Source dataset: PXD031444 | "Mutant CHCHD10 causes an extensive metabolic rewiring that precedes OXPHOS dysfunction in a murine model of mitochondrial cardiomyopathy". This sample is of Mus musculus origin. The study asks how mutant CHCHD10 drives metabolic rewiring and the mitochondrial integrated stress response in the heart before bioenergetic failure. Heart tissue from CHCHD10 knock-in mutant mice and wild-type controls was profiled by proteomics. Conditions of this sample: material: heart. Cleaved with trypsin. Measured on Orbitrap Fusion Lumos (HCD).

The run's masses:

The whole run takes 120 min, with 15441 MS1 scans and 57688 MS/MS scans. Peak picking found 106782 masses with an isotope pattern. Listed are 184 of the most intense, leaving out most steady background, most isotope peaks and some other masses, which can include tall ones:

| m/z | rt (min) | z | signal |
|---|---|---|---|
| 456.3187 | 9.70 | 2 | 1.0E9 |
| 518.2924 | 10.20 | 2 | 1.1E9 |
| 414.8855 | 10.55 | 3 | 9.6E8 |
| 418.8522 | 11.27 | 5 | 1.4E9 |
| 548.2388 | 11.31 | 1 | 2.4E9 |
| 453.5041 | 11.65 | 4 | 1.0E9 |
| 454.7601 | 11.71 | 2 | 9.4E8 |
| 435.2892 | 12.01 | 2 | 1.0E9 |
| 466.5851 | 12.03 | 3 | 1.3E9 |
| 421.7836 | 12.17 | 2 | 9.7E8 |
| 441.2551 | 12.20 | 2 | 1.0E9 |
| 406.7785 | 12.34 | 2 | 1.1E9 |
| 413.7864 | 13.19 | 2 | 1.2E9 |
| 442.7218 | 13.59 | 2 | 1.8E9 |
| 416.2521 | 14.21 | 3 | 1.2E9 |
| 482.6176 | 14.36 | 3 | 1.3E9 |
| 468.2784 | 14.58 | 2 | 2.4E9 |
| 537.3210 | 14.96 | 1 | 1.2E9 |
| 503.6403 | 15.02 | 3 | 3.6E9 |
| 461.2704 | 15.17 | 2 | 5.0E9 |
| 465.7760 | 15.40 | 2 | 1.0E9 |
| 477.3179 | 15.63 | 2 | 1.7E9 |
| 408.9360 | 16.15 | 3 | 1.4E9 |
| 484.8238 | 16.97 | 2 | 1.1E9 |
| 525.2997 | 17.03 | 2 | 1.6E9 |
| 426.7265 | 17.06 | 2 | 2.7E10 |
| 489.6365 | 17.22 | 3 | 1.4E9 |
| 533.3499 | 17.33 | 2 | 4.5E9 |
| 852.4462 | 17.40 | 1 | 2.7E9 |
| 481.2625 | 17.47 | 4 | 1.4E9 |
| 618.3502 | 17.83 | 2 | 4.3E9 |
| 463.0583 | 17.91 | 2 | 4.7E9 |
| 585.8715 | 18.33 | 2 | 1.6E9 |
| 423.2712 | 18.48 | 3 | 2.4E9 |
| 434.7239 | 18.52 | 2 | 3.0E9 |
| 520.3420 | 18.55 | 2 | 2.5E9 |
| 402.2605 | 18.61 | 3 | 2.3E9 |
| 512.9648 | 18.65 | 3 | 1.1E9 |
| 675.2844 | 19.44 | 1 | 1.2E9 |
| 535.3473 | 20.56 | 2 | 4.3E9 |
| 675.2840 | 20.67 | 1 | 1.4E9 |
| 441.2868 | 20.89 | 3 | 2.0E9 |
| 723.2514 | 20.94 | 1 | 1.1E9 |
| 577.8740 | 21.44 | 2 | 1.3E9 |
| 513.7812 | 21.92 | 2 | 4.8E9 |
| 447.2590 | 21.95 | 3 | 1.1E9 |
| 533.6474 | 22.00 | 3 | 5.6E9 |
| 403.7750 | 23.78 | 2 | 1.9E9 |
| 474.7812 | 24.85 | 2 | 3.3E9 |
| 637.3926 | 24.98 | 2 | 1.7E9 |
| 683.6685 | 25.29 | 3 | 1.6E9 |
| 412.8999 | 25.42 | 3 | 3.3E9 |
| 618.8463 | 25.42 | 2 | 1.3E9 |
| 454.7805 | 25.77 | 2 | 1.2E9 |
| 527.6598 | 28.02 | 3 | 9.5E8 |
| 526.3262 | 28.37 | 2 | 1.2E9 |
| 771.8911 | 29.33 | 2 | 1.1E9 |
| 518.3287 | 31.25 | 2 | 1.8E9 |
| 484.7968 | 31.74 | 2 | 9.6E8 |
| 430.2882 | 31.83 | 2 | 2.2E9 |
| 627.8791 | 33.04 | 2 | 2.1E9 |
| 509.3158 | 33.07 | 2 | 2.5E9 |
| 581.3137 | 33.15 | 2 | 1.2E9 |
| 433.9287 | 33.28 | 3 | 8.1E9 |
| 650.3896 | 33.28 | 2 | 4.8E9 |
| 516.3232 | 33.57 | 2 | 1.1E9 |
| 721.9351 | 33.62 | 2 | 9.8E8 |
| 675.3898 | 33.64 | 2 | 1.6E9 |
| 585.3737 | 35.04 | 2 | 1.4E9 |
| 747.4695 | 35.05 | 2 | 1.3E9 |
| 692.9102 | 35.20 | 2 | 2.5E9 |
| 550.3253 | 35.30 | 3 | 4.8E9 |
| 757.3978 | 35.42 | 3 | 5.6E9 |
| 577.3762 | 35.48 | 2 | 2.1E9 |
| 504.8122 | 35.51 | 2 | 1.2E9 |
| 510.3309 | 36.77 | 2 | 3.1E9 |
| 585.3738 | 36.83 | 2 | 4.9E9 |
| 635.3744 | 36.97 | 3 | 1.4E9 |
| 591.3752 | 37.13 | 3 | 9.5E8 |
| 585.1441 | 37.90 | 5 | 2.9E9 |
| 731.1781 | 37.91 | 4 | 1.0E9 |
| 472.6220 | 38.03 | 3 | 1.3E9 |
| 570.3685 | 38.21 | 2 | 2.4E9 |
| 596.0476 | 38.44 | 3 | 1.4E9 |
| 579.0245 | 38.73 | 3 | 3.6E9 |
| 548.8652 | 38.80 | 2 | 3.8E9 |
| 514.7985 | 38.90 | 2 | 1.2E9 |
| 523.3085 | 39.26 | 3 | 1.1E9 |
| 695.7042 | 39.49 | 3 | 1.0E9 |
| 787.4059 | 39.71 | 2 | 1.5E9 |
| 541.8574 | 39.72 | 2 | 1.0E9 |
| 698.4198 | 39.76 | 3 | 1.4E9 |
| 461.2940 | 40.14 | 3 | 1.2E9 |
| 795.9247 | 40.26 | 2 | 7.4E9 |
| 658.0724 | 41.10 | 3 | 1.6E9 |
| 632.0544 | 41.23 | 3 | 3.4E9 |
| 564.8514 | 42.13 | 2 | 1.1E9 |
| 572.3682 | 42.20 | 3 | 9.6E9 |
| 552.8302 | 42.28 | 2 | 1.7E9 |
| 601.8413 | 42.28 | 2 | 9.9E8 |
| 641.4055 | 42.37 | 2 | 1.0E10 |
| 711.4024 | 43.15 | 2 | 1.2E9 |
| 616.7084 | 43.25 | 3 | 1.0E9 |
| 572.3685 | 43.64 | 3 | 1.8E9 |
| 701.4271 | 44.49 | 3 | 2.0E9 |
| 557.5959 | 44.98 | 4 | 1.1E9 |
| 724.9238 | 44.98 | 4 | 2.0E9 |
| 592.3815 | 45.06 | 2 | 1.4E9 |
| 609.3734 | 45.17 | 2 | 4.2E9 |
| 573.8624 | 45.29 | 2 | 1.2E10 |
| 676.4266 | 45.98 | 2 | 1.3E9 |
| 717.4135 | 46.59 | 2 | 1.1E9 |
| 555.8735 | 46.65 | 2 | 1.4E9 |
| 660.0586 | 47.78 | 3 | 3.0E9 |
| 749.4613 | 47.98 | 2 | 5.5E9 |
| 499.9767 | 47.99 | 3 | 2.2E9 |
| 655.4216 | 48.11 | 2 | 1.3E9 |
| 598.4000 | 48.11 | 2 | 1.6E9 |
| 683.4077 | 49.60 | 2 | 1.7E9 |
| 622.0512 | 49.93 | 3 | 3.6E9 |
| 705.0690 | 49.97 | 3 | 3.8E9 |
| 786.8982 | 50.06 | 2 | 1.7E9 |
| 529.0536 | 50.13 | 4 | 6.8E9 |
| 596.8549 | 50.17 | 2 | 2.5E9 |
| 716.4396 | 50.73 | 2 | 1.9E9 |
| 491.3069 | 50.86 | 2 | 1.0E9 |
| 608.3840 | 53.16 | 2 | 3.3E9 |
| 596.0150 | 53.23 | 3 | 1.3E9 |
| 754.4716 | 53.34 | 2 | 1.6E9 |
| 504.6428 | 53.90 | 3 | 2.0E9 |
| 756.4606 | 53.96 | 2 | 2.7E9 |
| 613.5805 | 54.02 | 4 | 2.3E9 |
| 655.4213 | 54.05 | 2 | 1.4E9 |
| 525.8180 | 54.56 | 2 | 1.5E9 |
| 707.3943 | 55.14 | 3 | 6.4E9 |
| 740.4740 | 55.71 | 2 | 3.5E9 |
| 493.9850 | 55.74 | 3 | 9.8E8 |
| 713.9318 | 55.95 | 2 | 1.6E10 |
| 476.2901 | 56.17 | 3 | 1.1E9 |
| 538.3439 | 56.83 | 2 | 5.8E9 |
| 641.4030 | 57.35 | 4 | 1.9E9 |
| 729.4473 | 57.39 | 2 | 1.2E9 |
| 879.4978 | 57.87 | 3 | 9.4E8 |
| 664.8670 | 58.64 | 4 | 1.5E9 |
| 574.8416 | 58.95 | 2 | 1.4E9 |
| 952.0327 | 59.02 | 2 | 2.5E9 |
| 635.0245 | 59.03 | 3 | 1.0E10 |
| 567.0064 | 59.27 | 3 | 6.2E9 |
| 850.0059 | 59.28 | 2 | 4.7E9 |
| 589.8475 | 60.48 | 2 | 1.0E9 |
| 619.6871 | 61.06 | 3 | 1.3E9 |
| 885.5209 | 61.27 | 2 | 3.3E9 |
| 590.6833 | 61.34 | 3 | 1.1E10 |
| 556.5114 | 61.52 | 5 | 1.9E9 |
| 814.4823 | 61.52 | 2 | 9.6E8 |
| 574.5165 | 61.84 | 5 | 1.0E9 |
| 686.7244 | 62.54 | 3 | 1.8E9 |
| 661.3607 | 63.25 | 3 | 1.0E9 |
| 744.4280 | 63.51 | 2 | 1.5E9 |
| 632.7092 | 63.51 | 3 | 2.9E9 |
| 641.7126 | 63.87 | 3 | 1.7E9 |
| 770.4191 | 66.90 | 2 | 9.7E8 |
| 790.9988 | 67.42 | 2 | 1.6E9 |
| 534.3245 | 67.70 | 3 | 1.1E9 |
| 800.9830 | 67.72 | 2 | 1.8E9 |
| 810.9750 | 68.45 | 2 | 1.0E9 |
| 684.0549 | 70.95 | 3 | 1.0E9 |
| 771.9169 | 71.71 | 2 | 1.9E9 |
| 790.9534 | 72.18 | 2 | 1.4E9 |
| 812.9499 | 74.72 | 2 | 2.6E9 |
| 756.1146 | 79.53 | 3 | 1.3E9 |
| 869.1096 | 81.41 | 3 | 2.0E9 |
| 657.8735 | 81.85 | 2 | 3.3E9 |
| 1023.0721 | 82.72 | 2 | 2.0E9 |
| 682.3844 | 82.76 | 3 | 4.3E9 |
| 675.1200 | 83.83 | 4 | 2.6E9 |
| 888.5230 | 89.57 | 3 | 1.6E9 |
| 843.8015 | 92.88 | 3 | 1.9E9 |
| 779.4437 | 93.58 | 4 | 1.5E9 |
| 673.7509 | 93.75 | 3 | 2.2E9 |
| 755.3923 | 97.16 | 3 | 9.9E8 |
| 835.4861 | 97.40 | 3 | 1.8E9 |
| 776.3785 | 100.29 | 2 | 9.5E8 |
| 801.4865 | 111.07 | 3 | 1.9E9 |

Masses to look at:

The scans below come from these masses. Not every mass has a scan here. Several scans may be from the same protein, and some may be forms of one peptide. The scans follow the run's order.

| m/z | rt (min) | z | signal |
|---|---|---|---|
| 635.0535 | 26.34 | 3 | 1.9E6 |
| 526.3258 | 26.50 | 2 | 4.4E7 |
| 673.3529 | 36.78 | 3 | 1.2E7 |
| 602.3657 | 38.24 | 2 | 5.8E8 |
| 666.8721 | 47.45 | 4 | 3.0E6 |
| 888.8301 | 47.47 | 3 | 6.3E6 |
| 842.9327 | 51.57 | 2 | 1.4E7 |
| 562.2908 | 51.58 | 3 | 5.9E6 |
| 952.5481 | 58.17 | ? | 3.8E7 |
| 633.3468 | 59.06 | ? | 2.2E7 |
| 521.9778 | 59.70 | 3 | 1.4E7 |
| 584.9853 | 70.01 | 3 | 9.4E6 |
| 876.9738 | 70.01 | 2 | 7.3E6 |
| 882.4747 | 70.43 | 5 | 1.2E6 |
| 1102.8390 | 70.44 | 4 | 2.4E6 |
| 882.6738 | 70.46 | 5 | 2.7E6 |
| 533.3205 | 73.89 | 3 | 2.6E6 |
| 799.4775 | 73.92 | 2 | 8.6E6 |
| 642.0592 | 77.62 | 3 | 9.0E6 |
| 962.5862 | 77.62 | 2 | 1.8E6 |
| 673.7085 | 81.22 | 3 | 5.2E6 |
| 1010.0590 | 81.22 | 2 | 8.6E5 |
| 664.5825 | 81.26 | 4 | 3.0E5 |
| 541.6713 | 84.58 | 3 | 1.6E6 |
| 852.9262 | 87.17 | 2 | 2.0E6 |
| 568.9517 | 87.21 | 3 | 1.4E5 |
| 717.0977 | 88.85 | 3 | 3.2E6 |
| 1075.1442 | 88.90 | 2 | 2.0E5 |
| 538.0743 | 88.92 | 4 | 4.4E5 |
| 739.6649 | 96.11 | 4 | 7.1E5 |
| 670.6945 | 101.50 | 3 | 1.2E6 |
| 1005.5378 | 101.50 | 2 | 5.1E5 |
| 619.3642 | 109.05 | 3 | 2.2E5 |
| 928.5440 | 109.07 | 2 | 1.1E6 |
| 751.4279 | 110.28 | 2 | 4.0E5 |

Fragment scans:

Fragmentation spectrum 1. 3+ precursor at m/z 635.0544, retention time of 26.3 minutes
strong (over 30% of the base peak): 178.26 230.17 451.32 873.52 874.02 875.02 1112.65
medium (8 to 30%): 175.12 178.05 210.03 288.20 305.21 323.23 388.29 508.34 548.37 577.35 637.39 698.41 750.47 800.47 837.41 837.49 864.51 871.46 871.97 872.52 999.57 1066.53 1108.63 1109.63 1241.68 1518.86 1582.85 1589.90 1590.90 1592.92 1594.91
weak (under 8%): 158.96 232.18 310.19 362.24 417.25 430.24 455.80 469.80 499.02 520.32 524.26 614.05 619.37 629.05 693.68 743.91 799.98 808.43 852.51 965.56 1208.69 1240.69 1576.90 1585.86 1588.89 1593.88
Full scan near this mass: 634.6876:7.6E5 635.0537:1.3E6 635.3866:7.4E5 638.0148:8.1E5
Fragment ions:
451.32 → y1
508.34 → y2
637.39 → y3
750.47 → y4
864.51 → y5
965.56 → y6
362.24 → b1
469.80 → b4++
520.32 → b5++
577.35 → b6++
698.41 → b8++
619.37 → y3-H2O
310.19 → y3-H2O++
629.05 → prec-H2O+++
305.21 → intact tag
Assignment: [TMTpro]-GK[TMTpro]GSTNLEGK[TMTpro]
Match probability: 0.99

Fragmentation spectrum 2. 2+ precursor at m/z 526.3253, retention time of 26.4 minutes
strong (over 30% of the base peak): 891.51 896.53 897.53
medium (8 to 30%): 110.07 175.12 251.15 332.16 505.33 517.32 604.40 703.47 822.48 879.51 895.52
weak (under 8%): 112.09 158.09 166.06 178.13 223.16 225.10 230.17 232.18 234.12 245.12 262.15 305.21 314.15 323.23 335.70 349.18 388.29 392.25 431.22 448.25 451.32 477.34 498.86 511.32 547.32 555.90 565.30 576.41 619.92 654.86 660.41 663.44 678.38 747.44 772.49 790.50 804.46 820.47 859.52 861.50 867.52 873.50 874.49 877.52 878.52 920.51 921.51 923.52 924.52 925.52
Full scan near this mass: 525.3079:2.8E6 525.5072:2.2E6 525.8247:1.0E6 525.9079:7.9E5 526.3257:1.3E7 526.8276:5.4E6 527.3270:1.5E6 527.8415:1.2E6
Fragment ions:
175.12 → y1
262.15 → y2
349.18 → y3
448.25 → y4
547.32 → y5
660.41 → y6
392.25 → b1
505.33 → b2
604.40 → b3
703.47 → b4
790.50 → b5
158.09 → y1-NH3
245.12 → y2-NH3
332.16 → y3-NH3
431.22 → y4-NH3
772.49 → b5-H2O
859.52 → b6-H2O
477.34 → a2
576.41 → a3
517.32 → prec-H2O++
112.09 → imm R-NH3
305.21 → intact tag
Assignment: [TMTpro]-SLVVSSR
Match probability: 0.99

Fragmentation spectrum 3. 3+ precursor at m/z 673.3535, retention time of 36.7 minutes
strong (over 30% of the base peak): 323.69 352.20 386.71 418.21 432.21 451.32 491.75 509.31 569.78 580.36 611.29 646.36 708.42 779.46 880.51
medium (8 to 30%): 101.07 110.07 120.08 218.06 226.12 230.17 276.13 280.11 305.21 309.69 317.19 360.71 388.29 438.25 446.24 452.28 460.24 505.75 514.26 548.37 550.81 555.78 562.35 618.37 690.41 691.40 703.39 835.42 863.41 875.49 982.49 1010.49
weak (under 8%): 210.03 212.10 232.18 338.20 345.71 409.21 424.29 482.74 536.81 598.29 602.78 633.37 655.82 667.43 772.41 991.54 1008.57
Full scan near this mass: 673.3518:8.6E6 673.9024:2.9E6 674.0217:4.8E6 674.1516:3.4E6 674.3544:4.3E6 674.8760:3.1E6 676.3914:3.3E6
Fragment ions:
451.32 → y1
580.36 → y2
708.42 → y3
779.46 → y4
880.51 → y5
1008.57 → y6
452.28 → b1
509.31 → b2
646.36 → b3
323.69 → b3++
703.39 → b4
352.20 → b4++
863.41 → b5
432.21 → b5++
1010.49 → b6
505.75 → b6++
569.78 → b7++
655.82 → b9++
562.35 → y2-H2O
690.41 → y3-H2O
691.40 → y3-NH3
345.71 → y3-H2O++
991.54 → y6-NH3
611.29 → b8-H2O++
424.29 → a1
618.37 → a3
835.42 → a5
982.49 → a6
218.06 → int(GC[Carbamidomethyl])
276.13 → int(FQ)
101.07 → imm Q
110.07 → imm H
120.08 → imm F
305.21 → intact tag
Assignment: [TMTpro]-FGHGC[Carbamidomethyl]FQTAQEK[TMTpro]
Match probability: 0.99

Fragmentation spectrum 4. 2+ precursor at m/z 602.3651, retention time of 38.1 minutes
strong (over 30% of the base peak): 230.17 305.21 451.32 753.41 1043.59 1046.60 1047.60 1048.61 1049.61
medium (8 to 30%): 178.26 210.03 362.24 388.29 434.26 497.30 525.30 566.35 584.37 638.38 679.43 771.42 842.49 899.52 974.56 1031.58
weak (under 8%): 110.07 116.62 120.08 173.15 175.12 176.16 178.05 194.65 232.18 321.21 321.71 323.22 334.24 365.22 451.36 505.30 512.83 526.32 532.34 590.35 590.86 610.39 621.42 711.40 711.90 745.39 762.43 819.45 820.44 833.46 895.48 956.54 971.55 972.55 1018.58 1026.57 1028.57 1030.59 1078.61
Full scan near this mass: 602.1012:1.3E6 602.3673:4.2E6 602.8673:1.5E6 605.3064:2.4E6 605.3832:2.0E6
Fragment ions: none
Assignment: no confident match

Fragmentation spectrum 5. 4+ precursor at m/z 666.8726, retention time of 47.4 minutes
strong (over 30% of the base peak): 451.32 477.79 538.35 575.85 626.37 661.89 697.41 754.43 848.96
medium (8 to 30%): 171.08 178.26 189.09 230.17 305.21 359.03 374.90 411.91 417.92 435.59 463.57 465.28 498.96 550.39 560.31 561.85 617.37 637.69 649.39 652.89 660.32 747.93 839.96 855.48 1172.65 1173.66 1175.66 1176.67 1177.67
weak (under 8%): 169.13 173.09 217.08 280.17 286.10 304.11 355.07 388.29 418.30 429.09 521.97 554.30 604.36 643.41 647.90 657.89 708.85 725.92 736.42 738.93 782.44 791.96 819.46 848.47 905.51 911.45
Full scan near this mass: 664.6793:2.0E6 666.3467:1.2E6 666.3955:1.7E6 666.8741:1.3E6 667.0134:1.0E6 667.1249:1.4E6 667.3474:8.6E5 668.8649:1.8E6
Fragment ions:
451.32 → y1
538.35 → y2
754.43 → y4
855.48 → y5
477.79 → b3++
575.85 → b5++
626.37 → b6++
661.89 → b7++
697.41 → b8++
747.93 → b9++
848.96 → b11++
905.51 → b12++
649.39 → y3-H2O
736.42 → y4-H2O
617.37 → b6-H2O++
652.89 → b7-H2O++
738.93 → b9-H2O++
782.44 → b10-H2O++
839.96 → b11-H2O++
171.08 → int(TS-H2O)
173.09 → int(TA)
189.09 → int(TS)
217.08 → int(SE)
286.10 → int(TSD-H2O)
304.11 → int(TSD)
305.21 → intact tag
Assignment: [TMTpro]-K[TMTpro]GC[Carbamidomethyl]PVTAATSDLTSESK[TMTpro]
Match probability: 0.99

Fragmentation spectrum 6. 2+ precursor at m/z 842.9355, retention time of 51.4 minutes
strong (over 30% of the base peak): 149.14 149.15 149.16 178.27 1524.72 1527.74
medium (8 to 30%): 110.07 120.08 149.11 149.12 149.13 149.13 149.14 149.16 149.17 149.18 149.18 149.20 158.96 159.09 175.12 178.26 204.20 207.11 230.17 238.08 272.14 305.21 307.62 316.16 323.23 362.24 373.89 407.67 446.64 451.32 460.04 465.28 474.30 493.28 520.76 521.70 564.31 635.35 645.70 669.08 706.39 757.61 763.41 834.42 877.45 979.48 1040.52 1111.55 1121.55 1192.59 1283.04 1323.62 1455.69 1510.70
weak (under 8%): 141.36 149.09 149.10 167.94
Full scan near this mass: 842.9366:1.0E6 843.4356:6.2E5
Fragment ions:
175.12 → y1
979.48 → y8
1121.55 → y10
1192.59 → y11
1323.62 → y12
362.24 → b1
493.28 → b2
564.31 → b3
635.35 → b4
706.39 → b5
763.41 → b6
877.45 → b7
1040.52 → b8
1111.55 → b9
272.14 → y2-NH3
465.28 → a2
834.42 → prec-NH3++
159.09 → imm W
305.21 → intact tag
Assignment: [TMTpro]-GMAAAGNYAWVNR
Match probability: 0.99

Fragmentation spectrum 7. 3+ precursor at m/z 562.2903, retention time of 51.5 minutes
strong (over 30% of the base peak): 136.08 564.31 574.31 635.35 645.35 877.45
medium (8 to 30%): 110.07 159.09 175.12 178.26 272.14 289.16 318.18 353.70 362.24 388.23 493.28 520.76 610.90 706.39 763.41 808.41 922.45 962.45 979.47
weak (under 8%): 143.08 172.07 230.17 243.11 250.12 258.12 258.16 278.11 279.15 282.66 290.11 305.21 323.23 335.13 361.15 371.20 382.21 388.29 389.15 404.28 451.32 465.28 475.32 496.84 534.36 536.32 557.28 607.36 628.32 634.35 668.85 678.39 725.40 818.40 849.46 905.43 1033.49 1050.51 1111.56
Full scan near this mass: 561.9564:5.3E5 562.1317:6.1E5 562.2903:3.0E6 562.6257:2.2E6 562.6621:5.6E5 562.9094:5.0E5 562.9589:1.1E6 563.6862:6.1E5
Same neutral mass as scan 6, at another charge and at about the same time. Shared peaks include scan 6's b3, b4, b5, b6, b7, b9, y1 and y8.
Fragment ions:
175.12 → y1
289.16 → y2
388.23 → y3
574.31 → y4
645.35 → y5
808.41 → y6
922.45 → y7
979.47 → y8
1050.51 → y9
362.24 → b1
493.28 → b2
564.31 → b3
635.35 → b4
706.39 → b5
763.41 → b6
877.45 → b7
1111.56 → b9
272.14 → y2-NH3
371.20 → y3-NH3
557.28 → y4-NH3
279.15 → y4-NH3++
628.32 → y5-NH3
905.43 → y7-NH3
962.45 → y8-NH3
1033.49 → y9-NH3
465.28 → a2
536.32 → a3
607.36 → a4
678.39 → a5
849.46 → a7
143.08 → int(AA)
172.07 → int(GN)
243.11 → int(AGN)
250.12 → int(NY-CO)
258.12 → int(AW)
278.11 → int(NY)
335.13 → int(GNY)
136.08 → imm Y
159.09 → imm W
305.21 → intact tag
Assignment: [TMTpro]-GMAAAGNYAWVNR
Match probability: 0.99

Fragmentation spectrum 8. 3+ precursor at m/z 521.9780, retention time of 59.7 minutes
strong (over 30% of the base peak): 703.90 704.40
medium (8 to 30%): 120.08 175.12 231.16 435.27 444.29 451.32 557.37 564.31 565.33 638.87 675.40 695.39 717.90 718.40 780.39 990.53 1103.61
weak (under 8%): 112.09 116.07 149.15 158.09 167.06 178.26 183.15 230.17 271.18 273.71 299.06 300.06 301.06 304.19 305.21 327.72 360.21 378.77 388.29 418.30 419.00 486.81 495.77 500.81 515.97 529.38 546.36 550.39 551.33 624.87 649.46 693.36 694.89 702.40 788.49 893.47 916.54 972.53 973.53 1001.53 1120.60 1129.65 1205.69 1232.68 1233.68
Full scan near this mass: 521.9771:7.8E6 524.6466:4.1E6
Fragment ions:
175.12 → y1
435.27 → y3
564.31 → y4
693.36 → y5
780.39 → y6
893.47 → y7
990.53 → y8
495.77 → y8++
1103.61 → y9
231.16 → b1++
500.81 → b6++
1129.65 → b7
565.33 → b7++
638.87 → b8++
158.09 → y1-NH3
271.18 → y2-NH3
557.37 → b2-NH3
327.72 → b3-NH3++
515.97 → prec-H2O+++
112.09 → imm R-NH3
120.08 → imm F
305.21 → intact tag
Assignment: [TMTpro]-RIPLSEEFLR
Match probability: 0.99

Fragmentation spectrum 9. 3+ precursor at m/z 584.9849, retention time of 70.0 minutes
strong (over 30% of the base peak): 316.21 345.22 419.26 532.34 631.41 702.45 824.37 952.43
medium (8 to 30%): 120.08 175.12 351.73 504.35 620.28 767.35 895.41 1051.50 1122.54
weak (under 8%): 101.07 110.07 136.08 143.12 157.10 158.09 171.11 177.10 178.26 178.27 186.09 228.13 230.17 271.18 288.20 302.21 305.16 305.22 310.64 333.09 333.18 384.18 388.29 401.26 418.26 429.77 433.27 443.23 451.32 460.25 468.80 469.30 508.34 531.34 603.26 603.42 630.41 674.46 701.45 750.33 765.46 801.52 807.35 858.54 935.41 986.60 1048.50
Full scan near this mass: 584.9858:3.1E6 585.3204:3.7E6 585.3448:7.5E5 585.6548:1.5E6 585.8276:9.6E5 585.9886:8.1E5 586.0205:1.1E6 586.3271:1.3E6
Fragment ions:
175.12 → y1
288.20 → y2
345.22 → y3
460.25 → y4
620.28 → y5
310.64 → y5++
767.35 → y6
384.18 → y6++
824.37 → y7
895.41 → y8
952.43 → y9
1051.50 → y10
1122.54 → y11
419.26 → b1
532.34 → b2
631.41 → b3
702.45 → b4
801.52 → b5
858.54 → b6
986.60 → b8
158.09 → y1-NH3
271.18 → y2-NH3
443.23 → y4-NH3
603.26 → y5-NH3
750.33 → y6-NH3
807.35 → y7-NH3
935.41 → y9-NH3
504.35 → a2
603.42 → a3
674.46 → a4
143.12 → int(VA-CO)
157.10 → int(VG)
171.11 → int(VA)
186.09 → int(GAG)
228.13 → int(AVG)
333.09 → int(C[Carbamidomethyl]DG)
120.08 → imm F
305.22 → intact tag
Assignment: [TMTpro]-NIVAVGAGFC[Carbamidomethyl]DGLR
Match probability: 0.99

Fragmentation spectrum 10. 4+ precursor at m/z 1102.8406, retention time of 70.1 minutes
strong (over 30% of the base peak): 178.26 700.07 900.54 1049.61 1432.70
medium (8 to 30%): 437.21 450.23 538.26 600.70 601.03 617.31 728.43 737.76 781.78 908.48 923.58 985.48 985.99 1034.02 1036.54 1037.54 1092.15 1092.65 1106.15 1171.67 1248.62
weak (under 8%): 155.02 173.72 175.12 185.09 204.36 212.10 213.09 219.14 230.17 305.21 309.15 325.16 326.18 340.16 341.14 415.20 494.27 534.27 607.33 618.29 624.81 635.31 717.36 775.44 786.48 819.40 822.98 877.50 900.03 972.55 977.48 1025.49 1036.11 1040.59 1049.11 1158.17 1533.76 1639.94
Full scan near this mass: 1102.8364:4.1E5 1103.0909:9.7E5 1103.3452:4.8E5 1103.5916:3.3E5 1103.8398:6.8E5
Fragment ions:
175.12 → y1
450.23 → y4
908.48 → y8
1036.54 → y9
1248.62 → y11
624.81 → y11++
1432.70 → y13
1533.76 → y14
985.48 → y18++
1034.02 → y19++
923.58 → b3
786.48 → b6++
900.54 → b8++
600.70 → b8+++
1049.61 → b11++
700.07 → b11+++
1106.15 → b12++
737.76 → b12+++
1171.67 → b13++
1025.49 → y19-NH3++
1040.59 → b11-H2O++
185.09 → int(PS)
212.10 → int(PN)
213.09 → int(DP)
309.15 → int(PPN)
340.16 → int(PNQ)
341.14 → int(PDQ)
437.21 → int(PPNQ)
534.27 → int(PPPNQ)
538.26 → int(PPNQT)
635.31 → int(PPPNQT)
305.21 → intact tag
601.03 → b8+++ M+1
985.99 → y18++ M+1
1037.54 → y9 M+1
Assignment: [TMTpro]-AK[TMTpro]DK[TMTpro]ESLDPSNLMPPPNQTPSPDQPFTLSTSR
Match probability: 0.90

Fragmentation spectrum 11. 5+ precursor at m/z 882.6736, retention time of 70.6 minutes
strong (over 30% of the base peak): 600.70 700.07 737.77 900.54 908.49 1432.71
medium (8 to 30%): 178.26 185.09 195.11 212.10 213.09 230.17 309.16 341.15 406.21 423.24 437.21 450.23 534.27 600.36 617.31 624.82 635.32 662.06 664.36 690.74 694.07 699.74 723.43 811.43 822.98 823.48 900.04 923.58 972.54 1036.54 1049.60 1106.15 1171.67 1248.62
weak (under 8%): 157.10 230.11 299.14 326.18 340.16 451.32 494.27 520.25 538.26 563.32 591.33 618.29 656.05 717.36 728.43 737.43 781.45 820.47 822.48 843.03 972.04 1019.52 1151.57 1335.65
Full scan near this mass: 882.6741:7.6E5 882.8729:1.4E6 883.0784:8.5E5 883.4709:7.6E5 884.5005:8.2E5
Fragment ions:
450.23 → y4
563.32 → y5
664.36 → y6
811.43 → y7
908.49 → y8
1036.54 → y9
1151.57 → y10
1248.62 → y11
624.82 → y11++
1335.65 → y12
1432.71 → y13
923.58 → b3
843.03 → b7++
900.54 → b8++
600.70 → b8+++
662.06 → b10+++
1049.60 → b11++
700.07 → b11+++
1106.15 → b12++
737.77 → b12+++
1171.67 → b13++
781.45 → b13+++
1019.52 → y9-NH3
157.10 → int(PS-CO)
185.09 → int(PS)
195.11 → int(PP)
212.10 → int(PN)
213.09 → int(DP)
230.11 → int(QT)
299.14 → int(PSN)
309.16 → int(PPN)
340.16 → int(PNQ)
341.15 → int(PDQ)
406.21 → int(PPPN)
437.21 → int(PPNQ)
534.27 → int(PPPNQ)
538.26 → int(PPNQT)
635.32 → int(PPPNQT)
Assignment: [TMTpro]-AK[TMTpro]DK[TMTpro]ESLDPSNLMPPPNQTPSPDQPFTLSTSR at M+1
Match probability: 0.95

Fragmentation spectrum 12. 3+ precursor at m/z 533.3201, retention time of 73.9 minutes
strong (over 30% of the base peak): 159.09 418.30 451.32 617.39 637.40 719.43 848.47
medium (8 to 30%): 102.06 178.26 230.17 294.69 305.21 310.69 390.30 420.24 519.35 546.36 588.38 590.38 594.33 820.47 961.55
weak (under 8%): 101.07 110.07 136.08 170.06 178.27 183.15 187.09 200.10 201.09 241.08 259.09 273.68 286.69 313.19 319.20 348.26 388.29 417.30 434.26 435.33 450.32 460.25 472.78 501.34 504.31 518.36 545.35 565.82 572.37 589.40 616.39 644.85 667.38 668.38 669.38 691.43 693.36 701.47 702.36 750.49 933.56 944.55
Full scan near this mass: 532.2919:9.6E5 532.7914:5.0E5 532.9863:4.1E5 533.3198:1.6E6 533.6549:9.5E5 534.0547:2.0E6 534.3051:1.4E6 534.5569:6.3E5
Fragment ions:
451.32 → y1
637.40 → y2
319.20 → y2++
750.49 → y3
418.30 → b1
519.35 → b2
590.38 → b3
719.43 → b4
848.47 → b5
961.55 → b6
310.69 → y2-NH3++
501.34 → b2-H2O
572.37 → b3-H2O
390.30 → a1
691.43 → a4
820.47 → a5
933.56 → a6
201.09 → int(AE)
241.08 → int(EE-H2O)
259.09 → int(EE)
102.06 → imm E
159.09 → imm W
305.21 → intact tag
Assignment: [TMTpro]-LTAEELWK[TMTpro]
Match probability: 0.99

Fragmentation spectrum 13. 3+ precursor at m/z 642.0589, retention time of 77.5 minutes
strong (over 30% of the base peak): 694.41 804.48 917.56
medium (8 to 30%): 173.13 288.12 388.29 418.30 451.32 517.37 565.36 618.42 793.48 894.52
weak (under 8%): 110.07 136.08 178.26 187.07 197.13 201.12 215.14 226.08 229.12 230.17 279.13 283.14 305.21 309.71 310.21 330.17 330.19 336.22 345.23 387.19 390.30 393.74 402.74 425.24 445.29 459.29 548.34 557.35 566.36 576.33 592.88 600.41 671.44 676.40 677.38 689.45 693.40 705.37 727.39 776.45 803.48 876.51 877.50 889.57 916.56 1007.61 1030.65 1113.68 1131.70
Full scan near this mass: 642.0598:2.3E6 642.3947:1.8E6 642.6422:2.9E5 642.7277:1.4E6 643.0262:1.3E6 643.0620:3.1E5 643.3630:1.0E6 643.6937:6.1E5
Fragment ions:
451.32 → y1
565.36 → y2
694.41 → y3
793.48 → y4
894.52 → y5
1007.61 → y6
418.30 → b1
517.37 → b2
618.42 → b3
689.45 → b4
804.48 → b5
917.56 → b6
1030.65 → b7
1131.70 → b8
548.34 → y2-NH3
676.40 → y3-H2O
677.38 → y3-NH3
776.45 → y4-NH3
876.51 → y5-H2O
877.50 → y5-NH3
600.41 → b3-H2O
671.44 → b4-H2O
1113.68 → b8-H2O
390.30 → a1
889.57 → a6
173.13 → int(VT-CO)
187.07 → int(AD)
197.13 → int(IT-H2O)
201.12 → int(VT)
215.14 → int(IT)
229.12 → int(DI)
288.12 → int(TAD)
330.17 → int(TVE)
387.19 → int(VTAD)
305.21 → intact tag
Assignment: [TMTpro]-LVTADIITVENK[TMTpro]
Match probability: 0.99

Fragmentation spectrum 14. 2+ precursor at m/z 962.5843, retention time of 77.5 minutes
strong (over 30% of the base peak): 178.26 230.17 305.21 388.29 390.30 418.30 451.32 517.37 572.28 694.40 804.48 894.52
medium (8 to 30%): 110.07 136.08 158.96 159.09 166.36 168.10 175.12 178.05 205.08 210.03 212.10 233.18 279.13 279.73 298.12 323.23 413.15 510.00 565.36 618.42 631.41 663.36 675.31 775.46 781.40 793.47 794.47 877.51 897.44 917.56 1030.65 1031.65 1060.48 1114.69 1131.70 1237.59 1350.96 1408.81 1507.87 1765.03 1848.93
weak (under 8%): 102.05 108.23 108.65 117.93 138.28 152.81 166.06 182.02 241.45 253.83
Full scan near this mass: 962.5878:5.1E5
The same neutral mass as scan 13, in a different charge state and at about the same time. Shared peaks include scan 13's b6, b7, b8, y1, y2, y3, y4 and y5.
Fragment ions:
451.32 → y1
565.36 → y2
694.40 → y3
793.47 → y4
894.52 → y5
418.30 → b1
517.37 → b2
618.42 → b3
804.48 → b5
917.56 → b6
1030.65 → b7
1131.70 → b8
775.46 → y4-H2O
390.30 → a1
102.05 → imm E
305.21 → intact tag
Assignment: [TMTpro]-LVTADIITVENK[TMTpro]
Match probability: 0.99

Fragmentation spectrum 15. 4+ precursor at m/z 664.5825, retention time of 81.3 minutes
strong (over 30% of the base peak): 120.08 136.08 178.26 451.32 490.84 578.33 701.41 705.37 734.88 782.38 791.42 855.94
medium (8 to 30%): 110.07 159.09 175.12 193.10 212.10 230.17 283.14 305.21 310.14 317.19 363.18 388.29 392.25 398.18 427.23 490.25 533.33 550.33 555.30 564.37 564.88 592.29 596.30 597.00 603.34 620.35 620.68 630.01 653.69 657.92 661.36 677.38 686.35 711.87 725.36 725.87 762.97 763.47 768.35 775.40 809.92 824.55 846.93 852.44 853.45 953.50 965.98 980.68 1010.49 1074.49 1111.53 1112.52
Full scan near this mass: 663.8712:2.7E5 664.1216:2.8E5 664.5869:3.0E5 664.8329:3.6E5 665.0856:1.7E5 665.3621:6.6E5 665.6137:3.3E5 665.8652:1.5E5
Fragment ions:
175.12 → y1
701.41 → y5
953.50 → y7
555.30 → y8++
686.35 → y10++
734.88 → y11++
490.25 → y11+++
791.42 → y12++
855.94 → y13++
965.98 → y15++
392.25 → b1
578.33 → b2
725.36 → b3
782.38 → b4
1074.49 → b6
725.87 → y11-H2O++
846.93 → y13-H2O++
1010.49 → b6-CH4SO
550.33 → a2
768.35 → int(PFDRHD)
110.07 → imm H
120.08 → imm F
136.08 → imm Y
159.09 → imm W
305.21 → intact tag
Assignment: [TMTpro]-SWM[Oxidation]GYELPFDRHDWIINR
Match probability: 0.99

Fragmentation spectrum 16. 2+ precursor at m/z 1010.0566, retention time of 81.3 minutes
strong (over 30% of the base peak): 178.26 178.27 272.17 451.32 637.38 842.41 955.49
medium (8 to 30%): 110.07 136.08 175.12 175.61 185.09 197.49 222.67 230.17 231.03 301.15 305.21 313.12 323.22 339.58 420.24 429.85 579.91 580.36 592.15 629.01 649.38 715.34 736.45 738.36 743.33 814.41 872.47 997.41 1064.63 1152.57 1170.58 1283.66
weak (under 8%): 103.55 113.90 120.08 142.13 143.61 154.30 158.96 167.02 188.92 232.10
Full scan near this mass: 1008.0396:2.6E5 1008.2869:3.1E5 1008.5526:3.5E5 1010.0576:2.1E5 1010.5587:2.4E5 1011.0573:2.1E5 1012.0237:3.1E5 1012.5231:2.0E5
Fragment ions:
451.32 → y1
580.36 → y2
637.38 → y3
736.45 → y4
1064.63 → y7
420.24 → b1
743.33 → b3
842.41 → b4
955.49 → b5
1170.58 → b7
1283.66 → b8
1152.57 → b7-H2O
715.34 → a3
814.41 → a4
136.08 → imm Y
305.21 → intact tag
Assignment: [TMTpro]-DC[Carbamidomethyl]YVLSQLVGEK[TMTpro]
Match probability: 0.99

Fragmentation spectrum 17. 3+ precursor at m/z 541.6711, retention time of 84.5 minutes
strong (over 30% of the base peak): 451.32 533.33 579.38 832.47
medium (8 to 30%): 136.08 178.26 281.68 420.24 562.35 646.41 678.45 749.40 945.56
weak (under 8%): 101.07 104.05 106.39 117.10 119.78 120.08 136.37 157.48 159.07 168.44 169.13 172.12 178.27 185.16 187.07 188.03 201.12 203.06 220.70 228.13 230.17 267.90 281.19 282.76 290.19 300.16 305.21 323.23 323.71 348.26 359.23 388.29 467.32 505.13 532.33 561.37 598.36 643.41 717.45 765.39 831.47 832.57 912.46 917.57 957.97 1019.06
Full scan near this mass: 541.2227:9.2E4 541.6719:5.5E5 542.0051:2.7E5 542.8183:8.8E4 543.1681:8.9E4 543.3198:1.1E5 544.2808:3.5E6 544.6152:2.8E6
Fragment ions:
451.32 → y1
579.38 → y2
290.19 → y2++
678.45 → y3
420.24 → b1
533.33 → b2
646.41 → b3
717.45 → b4
832.47 → b5
945.56 → b6
561.37 → y2-H2O
562.35 → y2-NH3
281.68 → y2-NH3++
917.57 → a6
187.07 → int(AD)
228.13 → int(VQ)
300.16 → int(LAD)
101.07 → imm Q
305.21 → intact tag
Assignment: [TMTpro]-DILADIVQK[TMTpro]
Match probability: 0.99

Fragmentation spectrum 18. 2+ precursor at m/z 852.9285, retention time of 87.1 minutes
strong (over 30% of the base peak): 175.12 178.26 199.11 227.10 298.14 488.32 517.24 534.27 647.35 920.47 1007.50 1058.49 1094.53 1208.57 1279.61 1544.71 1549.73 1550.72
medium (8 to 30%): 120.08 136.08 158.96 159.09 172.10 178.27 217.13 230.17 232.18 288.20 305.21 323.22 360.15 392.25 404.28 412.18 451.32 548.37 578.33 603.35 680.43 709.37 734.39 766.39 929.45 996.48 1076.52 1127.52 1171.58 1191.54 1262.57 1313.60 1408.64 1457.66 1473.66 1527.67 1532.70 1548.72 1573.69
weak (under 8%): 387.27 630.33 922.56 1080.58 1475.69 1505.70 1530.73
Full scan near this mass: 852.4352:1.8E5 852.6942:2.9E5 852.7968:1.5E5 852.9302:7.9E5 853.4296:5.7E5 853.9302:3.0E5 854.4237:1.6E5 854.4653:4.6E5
Against scan 15, the neutral mass is about 950.46 Da lighter. The peaks in common include that scan's b1, b2 and y1.
Fragment ions:
175.12 → y1
534.27 → y4
647.35 → y5
996.48 → y8
1127.52 → y9
1313.60 → y10
392.25 → b1
578.33 → b2
709.37 → b3
766.39 → b4
929.45 → b5
1058.49 → b6
1171.58 → b7
1530.73 → b10
517.24 → y4-NH3
630.33 → y5-NH3
360.15 → int(PFD)
120.08 → imm F
136.08 → imm Y
159.09 → imm W
305.21 → intact tag
Assignment: [TMTpro]-SWMGYELPFDR
Match probability: 0.90

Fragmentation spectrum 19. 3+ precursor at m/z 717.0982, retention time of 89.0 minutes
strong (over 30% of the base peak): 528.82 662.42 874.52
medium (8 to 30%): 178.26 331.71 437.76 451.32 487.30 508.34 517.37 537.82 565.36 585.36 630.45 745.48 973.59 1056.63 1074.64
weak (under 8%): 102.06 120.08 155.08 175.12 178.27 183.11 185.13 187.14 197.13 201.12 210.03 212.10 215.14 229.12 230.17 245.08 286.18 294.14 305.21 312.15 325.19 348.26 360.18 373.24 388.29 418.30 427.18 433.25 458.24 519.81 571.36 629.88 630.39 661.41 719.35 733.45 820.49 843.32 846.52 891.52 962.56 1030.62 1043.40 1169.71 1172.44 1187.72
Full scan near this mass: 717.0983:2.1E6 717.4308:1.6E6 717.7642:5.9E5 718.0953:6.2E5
Fragment ions:
451.32 → y1
508.34 → y2
565.36 → y3
662.42 → y4
331.71 → y4++
733.45 → y5
820.49 → y6
891.52 → y7
962.56 → y8
418.30 → b1
517.37 → b2
630.45 → b3
745.48 → b4
874.52 → b5
973.59 → b6
1074.64 → b7
1187.72 → b8
1056.63 → b7-H2O
1169.71 → b8-H2O
846.52 → a5
155.08 → int(PG)
183.11 → int(VT-H2O)
185.13 → int(LA)
187.14 → int(TL-CO)
197.13 → int(TL-H2O)
201.12 → int(VT)
212.10 → int(PGG)
215.14 → int(TL)
229.12 → int(LD)
245.08 → int(DE)
286.18 → int(TLA)
102.06 → imm E
305.21 → intact tag
Assignment: [TMTpro]-LVLDEVTLAASAPGGK[TMTpro]
Match probability: 0.99

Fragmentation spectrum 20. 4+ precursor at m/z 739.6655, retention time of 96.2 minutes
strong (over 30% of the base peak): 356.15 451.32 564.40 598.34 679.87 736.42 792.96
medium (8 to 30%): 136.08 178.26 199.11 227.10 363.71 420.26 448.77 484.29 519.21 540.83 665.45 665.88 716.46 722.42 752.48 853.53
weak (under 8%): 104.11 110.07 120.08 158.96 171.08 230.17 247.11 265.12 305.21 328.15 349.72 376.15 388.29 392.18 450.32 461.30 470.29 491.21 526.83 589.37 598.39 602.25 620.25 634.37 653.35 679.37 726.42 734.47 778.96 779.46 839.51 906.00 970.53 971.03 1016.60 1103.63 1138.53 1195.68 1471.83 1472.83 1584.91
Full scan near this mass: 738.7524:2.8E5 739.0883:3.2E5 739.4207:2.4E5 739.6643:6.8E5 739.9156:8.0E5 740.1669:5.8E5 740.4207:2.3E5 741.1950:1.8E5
Fragment ions:
451.32 → y1
564.40 → y2
665.45 → y3
752.48 → y4
853.53 → y5
1016.60 → y6
461.30 → b2
589.37 → b3
726.42 → b4
363.71 → b4++
839.51 → b5
420.26 → b5++
448.77 → b6++
484.29 → b7++
540.83 → b8++
1195.68 → b9
598.34 → b9++
679.87 → b10++
1471.83 → b11
736.42 → b11++
1584.91 → b12
792.96 → b12++
906.00 → b14++
970.53 → b15++
734.47 → y4-H2O
199.11 → int(PE-CO)
227.10 → int(PE)
247.11 → int(YT-H2O)
265.12 → int(YT)
356.15 → int(PEE)
392.18 → int(LDY)
519.21 → int(PEEY)
620.25 → int(PEEYT)
110.07 → imm H
136.08 → imm Y
305.21 → intact tag
971.03 → b15++ M+1
1472.83 → b11 M+1
Assignment: [TMTpro]-VGQHLGALDYLLPEEYTSTLK[TMTpro]
Match probability: 0.99

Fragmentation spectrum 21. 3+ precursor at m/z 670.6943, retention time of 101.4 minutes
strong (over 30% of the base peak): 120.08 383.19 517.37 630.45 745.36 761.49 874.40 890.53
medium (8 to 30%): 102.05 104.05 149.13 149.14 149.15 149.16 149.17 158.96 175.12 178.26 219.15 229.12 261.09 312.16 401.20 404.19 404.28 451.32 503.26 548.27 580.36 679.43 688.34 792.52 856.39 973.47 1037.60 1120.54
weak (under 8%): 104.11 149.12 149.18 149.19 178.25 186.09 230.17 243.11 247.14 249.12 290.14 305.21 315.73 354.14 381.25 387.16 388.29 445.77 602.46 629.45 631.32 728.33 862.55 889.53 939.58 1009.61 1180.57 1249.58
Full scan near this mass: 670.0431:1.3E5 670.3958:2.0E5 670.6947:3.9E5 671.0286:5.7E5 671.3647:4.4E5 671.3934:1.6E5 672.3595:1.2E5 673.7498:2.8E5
Fragment ions:
175.12 → y1
290.14 → y2
404.19 → y3
503.26 → y4
631.32 → y5
688.34 → y6
745.36 → y7
874.40 → y8
973.47 → y9
1120.54 → y10
1249.58 → y11
404.28 → b1
517.37 → b2
630.45 → b3
761.49 → b4
890.53 → b5
1037.60 → b6
387.16 → y3-NH3
728.33 → y7-NH3
856.39 → y8-H2O
602.46 → a3
862.55 → a5
1009.61 → a6
186.09 → int(GQ)
219.15 → int(FV-CO)
229.12 → int(VE)
243.11 → int(GGQ)
247.14 → int(FV)
261.09 → int(ME)
102.05 → imm E
104.05 → imm M
120.08 → imm F
305.21 → intact tag
Assignment: [TMTpro]-VLLMEFVEGGQVNDR
Match probability: 0.99

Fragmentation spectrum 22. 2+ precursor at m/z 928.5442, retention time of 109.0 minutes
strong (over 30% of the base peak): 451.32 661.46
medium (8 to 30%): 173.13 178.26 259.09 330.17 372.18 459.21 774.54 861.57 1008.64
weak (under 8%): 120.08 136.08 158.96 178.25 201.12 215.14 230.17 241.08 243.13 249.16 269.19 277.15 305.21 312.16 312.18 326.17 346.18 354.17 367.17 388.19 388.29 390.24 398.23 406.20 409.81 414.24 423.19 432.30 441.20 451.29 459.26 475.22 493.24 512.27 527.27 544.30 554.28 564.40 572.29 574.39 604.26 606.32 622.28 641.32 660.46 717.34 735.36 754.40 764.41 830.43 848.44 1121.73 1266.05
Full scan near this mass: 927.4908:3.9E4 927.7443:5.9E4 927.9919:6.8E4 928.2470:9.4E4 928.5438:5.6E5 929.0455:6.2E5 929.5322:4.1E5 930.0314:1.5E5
Fragment ions:
451.32 → y1
564.40 → y2
661.46 → y3
774.54 → y4
861.57 → y5
1008.64 → y6
1121.73 → y7
201.12 → b2
330.17 → b3
459.21 → b4
572.29 → b5
735.36 → b6
848.44 → b7
312.16 → b3-H2O
441.20 → b4-H2O
554.28 → b5-H2O
717.34 → b6-H2O
830.43 → b7-H2O
173.13 → a2
544.30 → a5
215.14 → int(LE-CO)
241.08 → int(EE-H2O)
243.13 → int(LE)
249.16 → int(IY-CO)
259.09 → int(EE)
277.15 → int(IY)
354.17 → int(LEE-H2O)
372.18 → int(LEE)
388.19 → int(EIY-H2O)
390.24 → int(IYL)
406.20 → int(EIY)
120.08 → imm F
136.08 → imm Y
305.21 → intact tag
Assignment: SLEEIYLFSLPIK[TMTpro]
Match probability: 0.99

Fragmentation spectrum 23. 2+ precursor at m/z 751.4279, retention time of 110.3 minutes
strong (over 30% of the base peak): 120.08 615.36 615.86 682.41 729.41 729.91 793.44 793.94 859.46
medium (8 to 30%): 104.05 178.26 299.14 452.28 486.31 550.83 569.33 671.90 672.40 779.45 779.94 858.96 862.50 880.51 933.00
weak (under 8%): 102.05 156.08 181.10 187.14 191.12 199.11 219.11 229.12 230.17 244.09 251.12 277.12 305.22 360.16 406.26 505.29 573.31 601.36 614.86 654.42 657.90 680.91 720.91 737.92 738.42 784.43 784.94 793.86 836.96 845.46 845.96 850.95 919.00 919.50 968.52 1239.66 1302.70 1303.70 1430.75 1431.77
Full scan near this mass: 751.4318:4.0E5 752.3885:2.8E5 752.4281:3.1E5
Fragment ions:
406.26 → b1
569.33 → b2
682.41 → b3
880.51 → b5
862.50 → b5-H2O
1239.66 → b8-H2O
654.42 → a3
102.05 → imm E
120.08 → imm F
305.22 → intact tag
Assignment: [TMTpro]-TYLPTFETII
Match probability: 0.90

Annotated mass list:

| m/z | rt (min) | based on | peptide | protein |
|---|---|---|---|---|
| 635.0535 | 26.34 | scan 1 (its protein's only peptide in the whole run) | [TMTpro]-GK[TMTpro]GSTNLEGK[TMTpro] | Dnajc6 (rests on one peptide) |
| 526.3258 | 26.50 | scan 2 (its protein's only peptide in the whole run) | [TMTpro]-SLVVSSR | Coq10a (rests on one peptide) |
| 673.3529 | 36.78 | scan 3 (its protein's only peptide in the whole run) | [TMTpro]-FGHGC[Carbamidomethyl]FQTAQEK[TMTpro] | Rpl3l (rests on one peptide) |
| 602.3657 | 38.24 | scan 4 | not assigned | - |
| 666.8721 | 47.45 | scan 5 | [TMTpro]-K[TMTpro]GC[Carbamidomethyl]PVTAATSDLTSESK[TMTpro] | Hccs |
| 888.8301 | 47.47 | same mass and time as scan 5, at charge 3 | [TMTpro]-K[TMTpro]GC[Carbamidomethyl]PVTAATSDLTSESK[TMTpro] | Hccs |
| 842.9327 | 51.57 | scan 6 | [TMTpro]-GMAAAGNYAWVNR | Rtcb |
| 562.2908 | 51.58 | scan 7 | [TMTpro]-GMAAAGNYAWVNR | Rtcb |
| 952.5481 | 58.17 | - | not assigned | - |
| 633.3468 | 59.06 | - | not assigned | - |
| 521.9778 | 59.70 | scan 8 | [TMTpro]-RIPLSEEFLR | Aox1 |
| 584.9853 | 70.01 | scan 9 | [TMTpro]-NIVAVGAGFC[Carbamidomethyl]DGLR | Gpd1l |
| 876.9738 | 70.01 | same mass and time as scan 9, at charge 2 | [TMTpro]-NIVAVGAGFC[Carbamidomethyl]DGLR | Gpd1l |
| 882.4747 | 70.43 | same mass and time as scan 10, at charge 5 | [TMTpro]-AK[TMTpro]DK[TMTpro]ESLDPSNLMPPPNQTPSPDQPFTLSTSR | Hccs |
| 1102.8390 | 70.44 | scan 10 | [TMTpro]-AK[TMTpro]DK[TMTpro]ESLDPSNLMPPPNQTPSPDQPFTLSTSR | Hccs |
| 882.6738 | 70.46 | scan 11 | [TMTpro]-AK[TMTpro]DK[TMTpro]ESLDPSNLMPPPNQTPSPDQPFTLSTSR at M+1 | Hccs |
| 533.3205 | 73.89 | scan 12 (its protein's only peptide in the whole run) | [TMTpro]-LTAEELWK[TMTpro] | Mrps5 (rests on one peptide) |
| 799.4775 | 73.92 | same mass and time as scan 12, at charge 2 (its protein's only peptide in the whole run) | [TMTpro]-LTAEELWK[TMTpro] | Mrps5 (rests on one peptide) |
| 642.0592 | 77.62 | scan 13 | [TMTpro]-LVTADIITVENK[TMTpro] | As3mt |
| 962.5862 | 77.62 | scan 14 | [TMTpro]-LVTADIITVENK[TMTpro] | As3mt |
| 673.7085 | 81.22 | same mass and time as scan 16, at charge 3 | [TMTpro]-DC[Carbamidomethyl]YVLSQLVGEK[TMTpro] | As3mt |
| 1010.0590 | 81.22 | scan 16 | [TMTpro]-DC[Carbamidomethyl]YVLSQLVGEK[TMTpro] | As3mt |
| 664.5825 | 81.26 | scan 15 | [TMTpro]-SWM[Oxidation]GYELPFDRHDWIINR | Hccs |
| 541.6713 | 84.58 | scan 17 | [TMTpro]-DILADIVQK[TMTpro] | Aox1 |
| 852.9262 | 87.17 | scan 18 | [TMTpro]-SWMGYELPFDR | Hccs |
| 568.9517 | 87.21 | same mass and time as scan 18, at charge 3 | [TMTpro]-SWMGYELPFDR | Hccs |
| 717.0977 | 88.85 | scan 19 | [TMTpro]-LVLDEVTLAASAPGGK[TMTpro] | Aox1 |
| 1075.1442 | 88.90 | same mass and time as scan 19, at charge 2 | [TMTpro]-LVLDEVTLAASAPGGK[TMTpro] | Aox1 |
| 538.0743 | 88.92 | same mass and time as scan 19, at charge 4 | [TMTpro]-LVLDEVTLAASAPGGK[TMTpro] | Aox1 |
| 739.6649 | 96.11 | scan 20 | [TMTpro]-VGQHLGALDYLLPEEYTSTLK[TMTpro] | Adck1 |
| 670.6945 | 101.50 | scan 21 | [TMTpro]-VLLMEFVEGGQVNDR | Adck1 |
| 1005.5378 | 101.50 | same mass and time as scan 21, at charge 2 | [TMTpro]-VLLMEFVEGGQVNDR | Adck1 |
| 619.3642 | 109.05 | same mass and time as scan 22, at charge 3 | SLEEIYLFSLPIK[TMTpro] | Rps2 |
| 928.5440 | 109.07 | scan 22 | SLEEIYLFSLPIK[TMTpro] | Rps2 |
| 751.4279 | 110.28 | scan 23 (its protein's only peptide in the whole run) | [TMTpro]-TYLPTFETII | Enpp3 (rests on one peptide) |

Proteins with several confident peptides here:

- Scans 5, 10, 11, 15 and 18: 4 peptides of Holocytochrome c-type synthase (Hccs, P53702). These scans cover residues 37-53, 77-108 and 204-221 of its 272 residues.
- Scans 8, 17 and 19: 3 peptides of Aldehyde oxidase 1 (Aox1, O54754). These scans cover residues 316-324, 388-397 and 495-510 of its 1333 residues.
- Scans 13, 14 and 16: 2 peptides of Arsenite methyltransferase (As3mt, Q91WU5). These scans cover residues 85-96 and 231-242 of its 376 residues.
- Scans 20 and 21: 2 peptides of AarF domain-containing protein kinase 1 (Adck1, Q9D0L4). These scans cover residues 96-116 and 260-274 of its 525 residues.